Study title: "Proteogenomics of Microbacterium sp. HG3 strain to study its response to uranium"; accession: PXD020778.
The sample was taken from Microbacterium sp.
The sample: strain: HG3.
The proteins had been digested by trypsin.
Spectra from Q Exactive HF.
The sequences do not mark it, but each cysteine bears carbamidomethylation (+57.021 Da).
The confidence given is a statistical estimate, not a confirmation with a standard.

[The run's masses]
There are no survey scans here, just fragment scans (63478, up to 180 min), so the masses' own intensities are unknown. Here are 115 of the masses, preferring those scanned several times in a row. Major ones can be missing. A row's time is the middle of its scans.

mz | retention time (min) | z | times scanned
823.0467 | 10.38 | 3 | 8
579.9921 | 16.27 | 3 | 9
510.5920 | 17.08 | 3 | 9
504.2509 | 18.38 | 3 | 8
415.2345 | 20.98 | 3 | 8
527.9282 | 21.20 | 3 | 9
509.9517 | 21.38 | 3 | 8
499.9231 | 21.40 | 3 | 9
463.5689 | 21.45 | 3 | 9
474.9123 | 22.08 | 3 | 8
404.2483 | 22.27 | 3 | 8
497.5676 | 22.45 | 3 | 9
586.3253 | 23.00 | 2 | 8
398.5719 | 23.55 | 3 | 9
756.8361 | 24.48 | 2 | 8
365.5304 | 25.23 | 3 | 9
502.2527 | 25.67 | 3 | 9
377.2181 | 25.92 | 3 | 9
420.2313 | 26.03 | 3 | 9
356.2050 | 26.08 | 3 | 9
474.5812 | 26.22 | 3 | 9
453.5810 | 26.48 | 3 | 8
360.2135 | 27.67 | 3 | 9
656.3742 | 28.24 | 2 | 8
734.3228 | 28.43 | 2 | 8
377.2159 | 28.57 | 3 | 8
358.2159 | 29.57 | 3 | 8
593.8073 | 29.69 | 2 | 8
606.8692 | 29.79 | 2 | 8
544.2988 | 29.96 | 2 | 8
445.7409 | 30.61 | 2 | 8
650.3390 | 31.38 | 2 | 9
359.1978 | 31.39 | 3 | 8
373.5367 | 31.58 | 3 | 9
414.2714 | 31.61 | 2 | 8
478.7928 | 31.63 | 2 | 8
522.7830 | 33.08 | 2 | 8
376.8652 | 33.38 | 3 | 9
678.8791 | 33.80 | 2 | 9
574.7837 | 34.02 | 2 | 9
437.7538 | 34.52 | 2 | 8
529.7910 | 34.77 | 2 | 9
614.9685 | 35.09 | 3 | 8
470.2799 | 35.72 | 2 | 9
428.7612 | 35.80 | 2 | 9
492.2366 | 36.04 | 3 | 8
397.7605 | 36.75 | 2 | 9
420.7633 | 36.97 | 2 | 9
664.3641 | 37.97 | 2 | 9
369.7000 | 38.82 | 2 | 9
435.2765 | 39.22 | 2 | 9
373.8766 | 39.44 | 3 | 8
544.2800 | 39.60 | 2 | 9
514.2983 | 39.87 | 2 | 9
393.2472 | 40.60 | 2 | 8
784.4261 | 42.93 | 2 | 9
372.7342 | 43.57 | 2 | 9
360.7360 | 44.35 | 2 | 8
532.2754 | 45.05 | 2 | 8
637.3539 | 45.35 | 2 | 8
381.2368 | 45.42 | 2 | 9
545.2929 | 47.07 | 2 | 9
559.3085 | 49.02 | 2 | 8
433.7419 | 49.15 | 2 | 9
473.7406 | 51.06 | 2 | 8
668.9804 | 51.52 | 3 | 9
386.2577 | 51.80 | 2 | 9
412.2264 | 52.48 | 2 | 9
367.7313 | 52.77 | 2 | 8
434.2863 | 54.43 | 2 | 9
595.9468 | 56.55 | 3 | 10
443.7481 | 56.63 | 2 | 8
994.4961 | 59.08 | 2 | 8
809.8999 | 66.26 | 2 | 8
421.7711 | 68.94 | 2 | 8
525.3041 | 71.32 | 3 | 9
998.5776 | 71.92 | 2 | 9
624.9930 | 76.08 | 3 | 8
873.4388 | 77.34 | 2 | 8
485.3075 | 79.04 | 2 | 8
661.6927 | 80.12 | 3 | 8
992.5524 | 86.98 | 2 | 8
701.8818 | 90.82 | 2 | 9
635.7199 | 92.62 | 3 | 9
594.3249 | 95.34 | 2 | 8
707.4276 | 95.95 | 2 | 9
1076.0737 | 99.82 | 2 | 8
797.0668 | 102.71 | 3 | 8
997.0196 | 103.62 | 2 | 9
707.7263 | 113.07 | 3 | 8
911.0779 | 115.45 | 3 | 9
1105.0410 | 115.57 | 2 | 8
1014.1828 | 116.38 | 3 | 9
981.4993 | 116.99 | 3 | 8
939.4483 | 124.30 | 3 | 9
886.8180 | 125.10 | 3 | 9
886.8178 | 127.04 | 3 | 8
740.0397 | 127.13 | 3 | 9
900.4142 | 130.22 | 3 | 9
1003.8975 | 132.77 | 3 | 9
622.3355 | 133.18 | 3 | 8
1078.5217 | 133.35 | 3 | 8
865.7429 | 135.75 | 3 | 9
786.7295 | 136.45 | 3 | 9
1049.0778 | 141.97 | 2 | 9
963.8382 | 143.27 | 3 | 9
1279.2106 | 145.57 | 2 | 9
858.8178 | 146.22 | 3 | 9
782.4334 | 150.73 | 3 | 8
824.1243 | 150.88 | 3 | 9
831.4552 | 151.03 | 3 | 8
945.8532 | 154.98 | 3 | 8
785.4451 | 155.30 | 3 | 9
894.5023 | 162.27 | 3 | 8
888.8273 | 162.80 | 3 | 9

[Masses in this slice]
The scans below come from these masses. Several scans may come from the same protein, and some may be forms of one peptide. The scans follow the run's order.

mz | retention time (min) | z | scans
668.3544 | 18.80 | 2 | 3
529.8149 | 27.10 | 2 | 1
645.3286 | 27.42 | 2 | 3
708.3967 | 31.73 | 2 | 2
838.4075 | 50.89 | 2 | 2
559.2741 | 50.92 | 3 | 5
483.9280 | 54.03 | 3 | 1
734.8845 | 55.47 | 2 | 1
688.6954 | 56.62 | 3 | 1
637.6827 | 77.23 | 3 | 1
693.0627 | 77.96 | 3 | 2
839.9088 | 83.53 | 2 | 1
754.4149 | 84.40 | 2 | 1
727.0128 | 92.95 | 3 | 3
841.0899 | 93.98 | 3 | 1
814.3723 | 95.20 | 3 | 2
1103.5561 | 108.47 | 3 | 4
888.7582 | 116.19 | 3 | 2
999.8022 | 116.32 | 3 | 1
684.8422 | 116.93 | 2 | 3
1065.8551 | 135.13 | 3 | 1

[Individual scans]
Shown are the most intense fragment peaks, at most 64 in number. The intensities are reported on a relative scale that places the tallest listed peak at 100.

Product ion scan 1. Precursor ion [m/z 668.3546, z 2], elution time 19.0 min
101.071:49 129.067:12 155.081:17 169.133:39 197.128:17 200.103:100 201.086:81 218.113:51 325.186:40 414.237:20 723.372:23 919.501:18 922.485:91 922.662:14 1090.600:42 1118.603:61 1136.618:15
Proposed peptide: AGAPATREPAPVQA
Posterior probability: 90%
Protein: Cation-transporting P-type ATPase B (F6W70_17550, A0AAD3X007, Microbacterium maritypicum)
Assignments: 218.11: y2; 414.24: y4; 1136.62: y11; 129.07: b2; 200.10: b3; 922.49: b10; 1118.60: b12; 201.09: y2-17; 101.07: a2; 169.13: internal PV-28; 197.13: internal PV

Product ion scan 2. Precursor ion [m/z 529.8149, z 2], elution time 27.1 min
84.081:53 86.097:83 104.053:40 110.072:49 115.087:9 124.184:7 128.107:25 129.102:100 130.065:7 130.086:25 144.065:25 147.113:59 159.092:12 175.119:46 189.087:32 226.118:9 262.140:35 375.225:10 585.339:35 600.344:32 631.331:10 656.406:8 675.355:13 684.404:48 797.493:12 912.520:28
Proposed peptide: RIDTVVLDK
Posterior probability: 99%
Protein: Cation-transporting P-type ATPase B (F6W70_17550, A0AAD3X007, Microbacterium maritypicum)
Assignments: 147.11: y1; 262.14: y2; 375.23: y3; 585.34: b5; 684.40: b6; 797.49: b7; 912.52: b8; 129.10: y1-18; 130.09: y1-17; 656.41: y6-18; 84.08: imm K-17; 86.10: imm L/I

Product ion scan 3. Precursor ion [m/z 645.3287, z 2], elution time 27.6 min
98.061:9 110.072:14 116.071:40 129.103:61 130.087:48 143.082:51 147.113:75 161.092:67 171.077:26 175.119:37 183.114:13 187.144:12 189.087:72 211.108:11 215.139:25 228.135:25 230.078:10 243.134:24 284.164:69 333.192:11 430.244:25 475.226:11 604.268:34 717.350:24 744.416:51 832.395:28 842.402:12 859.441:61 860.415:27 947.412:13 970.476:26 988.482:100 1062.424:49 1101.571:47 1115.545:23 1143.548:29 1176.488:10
Proposed peptide: STLEDGRTPWK
Posterior probability: 99%
Assignments: 147.11: y1; 333.19: y2; 430.24: y3; 744.42: y6; 859.44: y7; 988.48: y8; 1101.57: y9; 189.09: b2; 860.42: b8; 1143.55: b10; 129.10: y1-18; 130.09: y1-17; 970.48: y8-18; 171.08: b2-18; 284.16: b3-18; 842.40: b8-18; 161.09: a2; 1115.55: a10; 187.14: internal TL-28; 215.14: internal TL; 243.13: internal LE

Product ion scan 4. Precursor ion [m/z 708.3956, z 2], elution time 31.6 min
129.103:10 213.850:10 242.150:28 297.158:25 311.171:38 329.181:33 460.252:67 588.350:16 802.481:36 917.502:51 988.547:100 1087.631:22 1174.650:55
Proposed peptide: GAISVADTIKPTSR
Posterior probability: 99%
Protein: Cation-transporting P-type ATPase B (F6W70_17550, A0AAD3X007, Microbacterium maritypicum)
Assignments: 460.25: y4; 588.35: y5; 802.48: y7; 917.50: y8; 988.55: y9; 1087.63: y10; 1174.65: y11; 242.15: b3; 329.18: b4; 311.17: b4-18

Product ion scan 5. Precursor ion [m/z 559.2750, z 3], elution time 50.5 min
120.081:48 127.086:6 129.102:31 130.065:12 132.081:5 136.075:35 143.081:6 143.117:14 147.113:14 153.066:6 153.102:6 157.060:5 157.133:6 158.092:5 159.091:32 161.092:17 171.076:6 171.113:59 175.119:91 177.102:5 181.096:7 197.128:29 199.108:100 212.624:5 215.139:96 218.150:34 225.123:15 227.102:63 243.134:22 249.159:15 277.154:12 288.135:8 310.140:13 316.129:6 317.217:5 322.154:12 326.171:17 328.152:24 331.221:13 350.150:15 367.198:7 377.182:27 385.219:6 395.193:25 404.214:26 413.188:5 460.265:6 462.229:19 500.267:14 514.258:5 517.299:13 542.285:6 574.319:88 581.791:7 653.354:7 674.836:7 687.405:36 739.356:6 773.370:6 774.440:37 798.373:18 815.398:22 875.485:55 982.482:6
Proposed peptide: TPEWYLAPEEERR
Posterior probability: 99%
Protein: Chlorite dismutase family protein (NMQ05_16305, A0ACD4B4R4, Microbacterium maritypicum)
Assignments: 175.12: y1; 331.22: y2; 460.27: y3; 815.40: y6; 500.27: y8^2; 581.79: y9^2; 674.84: y10^2; 739.36: y11^2; 199.11: b2; 328.15: b3; 158.09: y1-17; 798.37: y6-17; 982.48: y8-17; 181.10: b2-18; 310.14: b3-18; 171.11: a2; 136.08: imm Y; 159.09: imm W

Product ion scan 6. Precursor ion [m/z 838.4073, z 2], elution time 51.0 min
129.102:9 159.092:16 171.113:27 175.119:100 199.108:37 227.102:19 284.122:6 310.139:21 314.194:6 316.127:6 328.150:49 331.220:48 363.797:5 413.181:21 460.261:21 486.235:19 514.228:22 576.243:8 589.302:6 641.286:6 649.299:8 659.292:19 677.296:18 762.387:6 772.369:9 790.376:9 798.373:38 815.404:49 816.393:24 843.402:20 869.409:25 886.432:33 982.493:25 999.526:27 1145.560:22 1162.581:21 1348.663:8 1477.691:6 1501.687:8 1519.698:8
Same neutral mass as scan 5, in a different charge state and at about the same time. Shared peaks include that scan's b2, b3, y1, y2, y3 and y6.
Proposed peptide: TPEWYLAPEEERR
Posterior probability: 99%
Protein: Chlorite dismutase family protein (NMQ05_16305, A0ACD4B4R4, Microbacterium maritypicum)
Assignments: 175.12: y1; 331.22: y2; 460.26: y3; 589.30: y4; 815.40: y6; 886.43: y7; 999.53: y8; 1162.58: y9; 1348.66: y10; 1477.69: y11; 199.11: b2; 328.15: b3; 514.23: b4; 677.30: b5; 790.38: b6; 1501.69: b12; 314.19: y2-17; 798.37: y6-17; 869.41: y7-17; 982.49: y8-17; 1145.56: y9-17; 310.14: b3-18; 659.29: b5-18; 772.37: b6-18; 843.40: b7-18; 171.11: a2; 486.24: a4; 649.30: a5; 227.10: internal PE; 316.13: internal EW; 413.18: internal PEW; 576.24: internal PEWY; 641.29: internal PEEER; 159.09: imm W

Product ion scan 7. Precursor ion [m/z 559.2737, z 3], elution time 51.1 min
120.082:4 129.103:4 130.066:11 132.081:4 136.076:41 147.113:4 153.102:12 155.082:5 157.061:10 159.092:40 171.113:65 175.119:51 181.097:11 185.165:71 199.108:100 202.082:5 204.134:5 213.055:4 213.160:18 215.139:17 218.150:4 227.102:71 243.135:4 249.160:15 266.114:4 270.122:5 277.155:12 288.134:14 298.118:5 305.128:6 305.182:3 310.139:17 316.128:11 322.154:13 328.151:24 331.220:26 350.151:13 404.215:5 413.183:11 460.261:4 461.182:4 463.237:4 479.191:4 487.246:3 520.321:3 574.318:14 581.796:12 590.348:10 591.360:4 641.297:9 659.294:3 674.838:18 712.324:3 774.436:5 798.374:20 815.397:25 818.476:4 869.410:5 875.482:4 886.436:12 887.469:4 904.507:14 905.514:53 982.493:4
The same neutral mass as scan 6, at another charge and at about the same time. Recurring here: that scan's b2, b3, y1, y2, y3, y6 and y7.
Proposed peptide: TPEWYLAPEEERR
Posterior probability: 99%
Protein: Chlorite dismutase family protein (NMQ05_16305, A0ACD4B4R4, Microbacterium maritypicum)
Assignments: 175.12: y1; 331.22: y2; 460.26: y3; 815.40: y6; 886.44: y7; 581.80: y9^2; 674.84: y10^2; 199.11: b2; 328.15: b3; 798.37: y6-17; 869.41: y7-17; 982.49: y8-17; 181.10: b2-18; 310.14: b3-18; 171.11: a2; 227.10: internal PE; 249.16: internal YL-28; 277.16: internal YL; 288.13: internal EW-28; 298.12: internal EW-18; 316.13: internal EW; 322.15: internal WY-28; 350.15: internal WY; 413.18: internal PEW; 461.18: internal EWY-18; 463.24: internal WYL; 479.19: internal EWY; 136.08: imm Y; 159.09: imm W

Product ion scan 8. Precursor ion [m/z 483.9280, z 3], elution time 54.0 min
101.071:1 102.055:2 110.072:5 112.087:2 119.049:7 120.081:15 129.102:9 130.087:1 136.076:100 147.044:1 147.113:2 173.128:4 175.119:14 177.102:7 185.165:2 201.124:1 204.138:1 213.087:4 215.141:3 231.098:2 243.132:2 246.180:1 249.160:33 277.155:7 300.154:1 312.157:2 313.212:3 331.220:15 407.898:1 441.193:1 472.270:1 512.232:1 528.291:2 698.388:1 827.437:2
Proposed peptide: YLETVEAVVDRR
Posterior probability: 90%
Assignments: 175.12: y1; 331.22: y2; 472.27: y8^2; 277.16: b2; 313.21: y2-18; 528.29: y4-17; 698.39: y6-17; 827.44: y7-17; 249.16: a2; 173.13: internal TV-28; 201.12: internal TV; 213.09: internal ET-18; 215.14: internal LE-28; 231.10: internal ET; 243.13: internal LE; 300.15: internal VEA; 102.06: imm E; 112.09: imm R-17; 136.08: imm Y

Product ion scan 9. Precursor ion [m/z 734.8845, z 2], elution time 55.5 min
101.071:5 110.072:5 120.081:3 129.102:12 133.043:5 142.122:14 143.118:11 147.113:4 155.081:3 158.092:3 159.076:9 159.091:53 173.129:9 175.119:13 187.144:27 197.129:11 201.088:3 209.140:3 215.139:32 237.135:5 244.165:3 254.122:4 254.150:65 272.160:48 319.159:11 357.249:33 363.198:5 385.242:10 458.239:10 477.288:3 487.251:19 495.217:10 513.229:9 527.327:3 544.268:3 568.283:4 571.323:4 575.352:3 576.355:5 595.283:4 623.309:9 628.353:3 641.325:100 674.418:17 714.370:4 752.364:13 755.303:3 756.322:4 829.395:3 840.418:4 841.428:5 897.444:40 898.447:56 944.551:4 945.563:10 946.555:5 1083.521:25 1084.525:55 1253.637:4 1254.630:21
Proposed peptide: ITGLWGAQPGPAGDK with an M+1 precursor
Posterior probability: 90%
Protein: Iron-siderophore ABC transporter substrate-binding protein (PWF71_01605, A0AAJ5VBY4, Microbacterium maritypicum)
Assignments: 147.11: y1; 319.16: y3; 487.25: y5; 544.27: y6; 641.33: y7; 840.42: y9; 897.44: y10; 1083.52: y11; 1253.64: y13; 215.14: b2; 272.16: b3; 385.24: b4; 571.32: b5; 628.35: b6; 129.10: y1-18; 623.31: y7-18; 752.36: y8-17; 197.13: b2-18; 254.15: b3-18; 187.14: a2; 244.17: a3; 357.25: a4; 155.08: internal PG; 159.08: internal TG; 458.24: internal TGLW; 495.22: internal PGPAGD; 101.07: imm Q; 159.09: imm W; 841.43: y9 M+1; 898.45: y10 M+1; 1084.53: y11 M+1; 1254.63: y13 M+1
Probable second peptide in the scan: HVETQCLADAEGNVVVISTR (3+), giving 175.12: y1; 237.14: b2; 363.20: y3; 575.35: y5; 595.28: b5; 674.42: y6; 944.55: y9

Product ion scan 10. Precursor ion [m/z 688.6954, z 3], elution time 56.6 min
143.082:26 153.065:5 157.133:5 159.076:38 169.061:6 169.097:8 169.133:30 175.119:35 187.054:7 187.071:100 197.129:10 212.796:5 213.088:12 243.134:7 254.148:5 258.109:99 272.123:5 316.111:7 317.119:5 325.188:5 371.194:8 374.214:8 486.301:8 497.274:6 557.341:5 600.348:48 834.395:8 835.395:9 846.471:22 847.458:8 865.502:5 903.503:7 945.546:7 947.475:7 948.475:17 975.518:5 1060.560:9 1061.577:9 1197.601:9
Proposed peptide: DAALPVGTAAHDVSTTAPLTR
Posterior probability: 99%
Assignments: 175.12: y1; 486.30: y4; 557.34: y5; 846.47: y8; 945.55: y9; 1060.56: y10; 1197.60: y11; 847.46: y17^2; 187.07: b2; 258.11: b3; 371.19: b4; 169.06: b2-18; 159.08: a2; 143.08: internal AA; 169.10: internal AP; 169.13: internal PV-28; 197.13: internal PV; 254.15: internal PVG; 497.27: internal PVGTAA

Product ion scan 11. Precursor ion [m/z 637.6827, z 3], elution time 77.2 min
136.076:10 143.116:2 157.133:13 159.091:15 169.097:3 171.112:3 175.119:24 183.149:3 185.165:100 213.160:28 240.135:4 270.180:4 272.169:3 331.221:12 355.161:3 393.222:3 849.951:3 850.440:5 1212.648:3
Proposed peptide: VLGSSPAADQLIEAVERR
Posterior probability: 60%
Assignments: 175.12: y1; 331.22: y2; 849.95: y16^2; 213.16: b2; 270.18: b3; 185.17: a2; 143.12: internal LG-28; 169.10: internal PA; 171.11: internal LG; 240.14: internal PAA; 355.16: internal PAAD

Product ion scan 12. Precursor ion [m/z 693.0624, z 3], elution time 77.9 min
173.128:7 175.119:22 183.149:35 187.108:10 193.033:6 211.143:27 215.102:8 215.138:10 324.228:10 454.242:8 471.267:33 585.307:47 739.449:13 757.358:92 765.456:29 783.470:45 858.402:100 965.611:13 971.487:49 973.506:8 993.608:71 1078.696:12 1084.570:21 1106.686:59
Proposed peptide: LRELGLTPILLTGDNPGAAR
Posterior probability: 90%
Protein: Cation-transporting P-type ATPase B (F6W70_17550, A0AAD3X007, Microbacterium maritypicum)
Assignments: 175.12: y1; 471.27: y5; 585.31: y6; 757.36: y8; 858.40: y9; 971.49: y10; 1084.57: y11; 783.47: b7; 993.61: b9; 1106.69: b10; 454.24: y5-17; 765.46: b7-18; 965.61: a9; 1078.70: a10; 183.15: internal PI-28; 211.14: internal PI; 215.14: internal LT; 324.23: internal PIL

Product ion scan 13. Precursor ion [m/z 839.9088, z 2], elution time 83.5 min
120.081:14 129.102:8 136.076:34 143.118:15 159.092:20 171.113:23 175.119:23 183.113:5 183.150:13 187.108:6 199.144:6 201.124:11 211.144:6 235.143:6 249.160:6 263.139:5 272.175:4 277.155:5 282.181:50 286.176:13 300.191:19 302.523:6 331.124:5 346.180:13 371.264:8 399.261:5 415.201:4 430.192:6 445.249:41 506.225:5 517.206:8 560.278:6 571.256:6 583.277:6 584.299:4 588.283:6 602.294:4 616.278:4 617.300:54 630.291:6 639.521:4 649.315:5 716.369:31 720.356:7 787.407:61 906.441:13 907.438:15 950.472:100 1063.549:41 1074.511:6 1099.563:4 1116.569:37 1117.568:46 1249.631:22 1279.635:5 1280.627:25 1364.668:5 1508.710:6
Proposed peptide: VAGSDWLYAVGDVNGR
Posterior probability: 90%
Assignments: 175.12: y1; 346.18: y3; 445.25: y4; 560.28: y5; 617.30: y6; 716.37: y7; 787.41: y8; 950.47: y9; 1063.55: y10; 1249.63: y11; 1364.67: y12; 1508.71: y14; 171.11: b2; 430.19: b5; 616.28: b6; 143.12: a2; 249.16: internal LY-28; 277.16: internal LY; 331.12: internal AGSD; 136.08: imm Y; 159.09: imm W
Probable second peptide in the scan: LSVVYPIWADSATQK (2+), giving 201.12: b2; 300.19: b3; 399.26: b4; 649.32: y6; 720.36: y7; 1116.57: y10; 1279.64: y11

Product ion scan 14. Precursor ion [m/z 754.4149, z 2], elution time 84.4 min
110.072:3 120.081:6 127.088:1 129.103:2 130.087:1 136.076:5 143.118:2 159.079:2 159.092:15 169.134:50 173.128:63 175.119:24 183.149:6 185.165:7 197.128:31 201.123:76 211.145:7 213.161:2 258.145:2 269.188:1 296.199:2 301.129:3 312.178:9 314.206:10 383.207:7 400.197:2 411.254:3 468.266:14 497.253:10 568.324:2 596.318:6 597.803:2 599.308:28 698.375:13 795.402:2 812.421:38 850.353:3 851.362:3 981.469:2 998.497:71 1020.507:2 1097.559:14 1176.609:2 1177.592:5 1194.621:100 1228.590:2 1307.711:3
Proposed peptide: SLLPVWNVMGVHR
Posterior probability: 99%
Protein: Chlorite dismutase family protein (NMQ05_16305, A0ACD4B4R4, Microbacterium maritypicum)
Assignments: 175.12: y1; 312.18: y2; 468.27: y4; 599.31: y5; 698.38: y6; 812.42: y7; 998.50: y8; 1097.56: y9; 1194.62: y10; 1307.71: y11; 201.12: b2; 314.21: b3; 411.25: b4; 795.40: y7-17; 981.47: y8-17; 1177.59: y10-17; 296.20: b3-18; 173.13: a2; 169.13: internal PV-28; 183.15: internal LP-28; 197.13: internal PV; 211.15: internal LP; 301.13: internal WN; 383.21: internal PVW; 400.20: internal VWN; 497.25: internal PVWN; 596.32: internal PVWNV; 110.07: imm H; 159.09: imm W

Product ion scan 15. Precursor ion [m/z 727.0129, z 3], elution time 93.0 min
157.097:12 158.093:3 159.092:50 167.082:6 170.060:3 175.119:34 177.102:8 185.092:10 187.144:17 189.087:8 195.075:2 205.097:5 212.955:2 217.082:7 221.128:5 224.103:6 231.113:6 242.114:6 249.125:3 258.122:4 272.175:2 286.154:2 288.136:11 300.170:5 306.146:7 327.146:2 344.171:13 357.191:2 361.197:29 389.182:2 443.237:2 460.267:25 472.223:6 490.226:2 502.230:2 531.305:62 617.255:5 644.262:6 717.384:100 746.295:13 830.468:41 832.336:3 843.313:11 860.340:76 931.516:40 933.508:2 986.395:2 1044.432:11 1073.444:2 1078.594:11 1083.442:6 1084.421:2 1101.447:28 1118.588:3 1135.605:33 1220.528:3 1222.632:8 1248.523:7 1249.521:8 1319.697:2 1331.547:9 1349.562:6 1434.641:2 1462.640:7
Proposed peptide: SEERDENPSGFTLWAVWR
Posterior probability: 99%
Protein: Chlorite dismutase family protein (NMQ05_16305, A0ACD4B4R4, Microbacterium maritypicum)
Assignments: 175.12: y1; 361.20: y2; 460.27: y3; 531.31: y4; 717.38: y5; 830.47: y6; 931.52: y7; 1078.59: y8; 1135.61: y9; 1222.63: y10; 1319.70: y11; 217.08: b2; 502.23: b4; 617.26: b5; 746.30: b6; 860.34: b7; 1044.43: b9; 1101.45: b10; 1248.52: b11; 1349.56: b12; 1462.64: b13; 158.09: y1-17; 344.17: y2-17; 443.24: y3-17; 1118.59: y9-17; 843.31: b7-17; 1083.44: b10-18; 1084.42: b10-17; 1331.55: b12-18; 189.09: a2; 1073.44: a10; 1220.53: a11; 157.10: internal PS-28; 167.08: internal PS-18; 177.10: internal GF-28; 185.09: internal PS; 205.10: internal GF; 221.13: internal FT-28; 224.10: internal PSG-18; 231.11: internal FT-18; 242.11: internal PSG; 249.13: internal FT; 258.12: internal WA; 272.18: internal LW-28; 286.15: internal ER; 288.14: internal GFT-18; 300.17: internal LW; 306.15: internal GFT; 357.19: internal WAV; 389.18: internal PSGF; 490.23: internal PSGFT; 159.09: imm W; 1249.52: b11 M+1

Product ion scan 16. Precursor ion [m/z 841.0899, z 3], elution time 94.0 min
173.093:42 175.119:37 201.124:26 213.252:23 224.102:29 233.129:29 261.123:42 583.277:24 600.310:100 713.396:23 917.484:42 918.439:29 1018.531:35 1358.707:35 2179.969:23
Proposed peptide: TAVDDVSFTVQPGSVTGFLGPNGAGK
Posterior probability: 60%
Assignments: 600.31: y7; 713.40: y8; 917.48: y10; 1018.53: y11; 1358.71: y15; 173.09: b2; 583.28: b6-18; 201.12: internal TV

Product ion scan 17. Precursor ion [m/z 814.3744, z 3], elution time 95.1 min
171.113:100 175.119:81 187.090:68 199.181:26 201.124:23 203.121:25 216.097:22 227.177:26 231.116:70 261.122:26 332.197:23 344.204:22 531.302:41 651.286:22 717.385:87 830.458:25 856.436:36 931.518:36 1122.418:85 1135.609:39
Against scan 15, this peptide measures about 262.08 Da heavier. The peaks in common include scan 15's y1, y4, y5, y6, y7 and y9. Shifted by that mass: scan 15's b7 to 1122.42 (b9 here).
Proposed peptide: MMSEERDENPSGFTLWAVWR
Posterior probability: 90%
Protein: Chlorite dismutase family protein (NMQ05_16305, A0ACD4B4R4, Microbacterium maritypicum)
Assignments: 175.12: y1; 531.30: y4; 717.39: y5; 830.46: y6; 931.52: y7; 1135.61: y9; 1122.42: b9; 171.11: internal AV

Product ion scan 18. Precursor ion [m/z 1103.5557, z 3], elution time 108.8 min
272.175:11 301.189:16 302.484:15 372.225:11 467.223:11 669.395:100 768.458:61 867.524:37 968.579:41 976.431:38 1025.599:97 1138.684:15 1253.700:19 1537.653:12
Proposed peptide: LWHDASHEPTFSEYLELDLGTVVPSIAGPK
Posterior probability: 90%
Assignments: 301.19: y3; 372.23: y4; 669.40: y7; 768.46: y8; 867.52: y9; 968.58: y10; 1025.60: y11; 1138.68: y12; 1253.70: y13; 976.43: b8; 1537.65: b13; 272.18: a2

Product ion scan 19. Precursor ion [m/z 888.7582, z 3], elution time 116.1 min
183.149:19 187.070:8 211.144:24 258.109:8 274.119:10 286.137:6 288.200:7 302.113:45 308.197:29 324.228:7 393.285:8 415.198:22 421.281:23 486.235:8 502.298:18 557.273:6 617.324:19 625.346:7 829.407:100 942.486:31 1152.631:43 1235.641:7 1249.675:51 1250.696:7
Proposed peptide: DWLAANWDQEGEPPLLPDDVVER
Posterior probability: 90%
Assignments: 502.30: y4; 617.32: y5; 829.41: y7; 942.49: y8; 1152.63: y10; 1249.68: y11; 625.35: y11^2; 302.11: b2; 415.20: b3; 486.24: b4; 557.27: b5; 274.12: a2; 183.15: internal PL-28; 187.07: internal EG; 211.14: internal PL; 258.11: internal QE; 308.20: internal PPL; 324.23: internal PLL; 421.28: internal PPLL

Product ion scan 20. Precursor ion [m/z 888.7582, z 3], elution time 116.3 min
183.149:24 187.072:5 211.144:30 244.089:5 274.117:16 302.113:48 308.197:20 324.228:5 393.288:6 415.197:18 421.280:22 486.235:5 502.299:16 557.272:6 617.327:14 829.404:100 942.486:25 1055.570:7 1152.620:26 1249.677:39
Same precursor as scan 19 and at about the same time. Recurring here: that scan's b4, b5, y4, y5, y7, y8, y10 and y11.
Proposed peptide: DWLAANWDQEGEPPLLPDDVVER
Posterior probability: 99%
Assignments: 502.30: y4; 617.33: y5; 829.40: y7; 942.49: y8; 1055.57: y9; 1152.62: y10; 1249.68: y11; 302.11: b2; 415.20: b3; 486.24: b4; 557.27: b5; 274.12: a2; 183.15: internal PL-28; 187.07: internal EG; 211.14: internal PL; 308.20: internal PPL; 324.23: internal PLL; 421.28: internal PPLL

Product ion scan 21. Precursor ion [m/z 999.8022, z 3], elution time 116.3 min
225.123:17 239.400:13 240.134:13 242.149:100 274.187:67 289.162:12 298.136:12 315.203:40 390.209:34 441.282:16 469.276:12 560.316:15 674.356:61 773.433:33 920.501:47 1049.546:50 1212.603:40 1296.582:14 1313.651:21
Proposed peptide: unassigned

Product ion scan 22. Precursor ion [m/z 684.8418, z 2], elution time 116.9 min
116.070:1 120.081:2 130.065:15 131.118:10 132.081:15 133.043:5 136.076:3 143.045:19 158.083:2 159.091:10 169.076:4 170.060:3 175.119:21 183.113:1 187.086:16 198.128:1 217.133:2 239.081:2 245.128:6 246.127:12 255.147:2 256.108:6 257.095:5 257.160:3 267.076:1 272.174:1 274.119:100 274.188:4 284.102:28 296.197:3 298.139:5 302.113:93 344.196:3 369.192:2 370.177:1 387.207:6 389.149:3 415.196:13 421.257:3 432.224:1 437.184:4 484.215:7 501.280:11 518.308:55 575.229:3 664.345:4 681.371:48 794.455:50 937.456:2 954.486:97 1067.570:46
Proposed peptide: DWLCLYPFVR
Posterior probability: 99%
Protein: Chlorite dismutase family protein (NMQ05_16305, A0ACD4B4R4, Microbacterium maritypicum)
Assignments: 175.12: y1; 274.19: y2; 421.26: y3; 518.31: y4; 681.37: y5; 794.46: y6; 954.49: y7; 1067.57: y8; 302.11: b2; 415.20: b3; 575.23: b4; 257.16: y2-17; 501.28: y4-17; 664.35: y5-17; 937.46: y7-17; 284.10: b2-18; 274.12: a2; 217.13: internal PF-28; 245.13: internal PF; 344.20: internal PFV; 387.21: internal LCL; 437.18: internal CLY; 120.08: imm F; 133.04: imm C(cam); 136.08: imm Y; 159.09: imm W

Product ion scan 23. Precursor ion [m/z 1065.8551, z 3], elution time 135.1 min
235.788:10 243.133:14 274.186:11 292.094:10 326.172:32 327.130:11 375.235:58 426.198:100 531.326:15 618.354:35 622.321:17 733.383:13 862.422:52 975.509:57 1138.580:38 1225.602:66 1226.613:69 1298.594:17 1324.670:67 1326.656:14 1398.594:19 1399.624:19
Proposed peptide: NPDLPVTENDSTELETIVSYIEDSGVTVR with an M+3 precursor
Posterior probability: 75%
Close rivals: NPDLPVTEN(+0.98)DSTELETIVSYIEDSGVTVR with an M+2 precursor [10%]
The 1 Da shift has two readings: isotope or deamidation.
Protein: Chlorite dismutase family protein (NMQ05_16305, A0ACD4B4R4, Microbacterium maritypicum)
Assignments, taking the likeliest candidate: 274.19: y2; 375.24: y3; 531.33: y5; 618.35: y6; 733.38: y7; 862.42: y8; 975.51: y9; 1138.58: y10; 1225.60: y11; 1324.67: y12; 327.13: b3; 243.13: internal EL; 326.17: internal PDL; 1226.61: y11 M+1

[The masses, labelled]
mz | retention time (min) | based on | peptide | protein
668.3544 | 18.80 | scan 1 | AGAPATREPAPVQA | Cation-transporting P-type ATPase B (A0AAD3X007)
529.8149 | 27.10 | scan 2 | RIDTVVLDK | Cation-transporting P-type ATPase B (A0AAD3X007)
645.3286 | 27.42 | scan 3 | STLEDGRTPWK | -
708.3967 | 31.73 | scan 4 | GAISVADTIKPTSR | Cation-transporting P-type ATPase B (A0AAD3X007)
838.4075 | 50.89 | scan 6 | TPEWYLAPEEERR | Chlorite dismutase family protein (A0ACD4B4R4)
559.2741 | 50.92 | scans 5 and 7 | TPEWYLAPEEERR | Chlorite dismutase family protein (A0ACD4B4R4)
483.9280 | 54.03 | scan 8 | YLETVEAVVDRR | -
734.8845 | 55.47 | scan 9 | ITGLWGAQPGPAGDK with an M+1 precursor | Iron-siderophore ABC transporter substrate-binding protein (A0AAJ5VBY4)
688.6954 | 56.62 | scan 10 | DAALPVGTAAHDVSTTAPLTR | -
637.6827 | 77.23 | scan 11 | VLGSSPAADQLIEAVERR (uncertain) | -
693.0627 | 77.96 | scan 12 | LRELGLTPILLTGDNPGAAR | Cation-transporting P-type ATPase B (A0AAD3X007)
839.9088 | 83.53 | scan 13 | VAGSDWLYAVGDVNGR | -
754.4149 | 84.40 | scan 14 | SLLPVWNVMGVHR | Chlorite dismutase family protein (A0ACD4B4R4)
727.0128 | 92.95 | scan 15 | SEERDENPSGFTLWAVWR | Chlorite dismutase family protein (A0ACD4B4R4)
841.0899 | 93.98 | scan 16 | TAVDDVSFTVQPGSVTGFLGPNGAGK (uncertain) | -
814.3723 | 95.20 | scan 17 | MMSEERDENPSGFTLWAVWR | Chlorite dismutase family protein (A0ACD4B4R4)
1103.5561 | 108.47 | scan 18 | LWHDASHEPTFSEYLELDLGTVVPSIAGPK | -
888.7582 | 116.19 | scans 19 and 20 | DWLAANWDQEGEPPLLPDDVVER | -
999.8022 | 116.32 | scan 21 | unknown | -
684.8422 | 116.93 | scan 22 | DWLCLYPFVR | Chlorite dismutase family protein (A0ACD4B4R4)
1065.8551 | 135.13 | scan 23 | NPDLPVTENDSTELETIVSYIEDSGVTVR with an M+3 precursor (uncertain) | Chlorite dismutase family protein (A0ACD4B4R4)

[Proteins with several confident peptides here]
- Scans 1, 2, 4 and 12: 4 peptides of Cation-transporting P-type ATPase B (F6W70_17550, A0AAD3X007, Microbacterium maritypicum). These scans cover residues 429-437, 557-570, 576-595 and 746-759 of its 759 residues.
- Scans 5, 6, 7, 14, 15, 17, 22 and 23: 6 peptides of Chlorite dismutase family protein (NMQ05_16305, A0ACD4B4R4, Microbacterium maritypicum). These scans cover residues 1-20, 22-50, 91-103 and 123-145 of its 226 residues.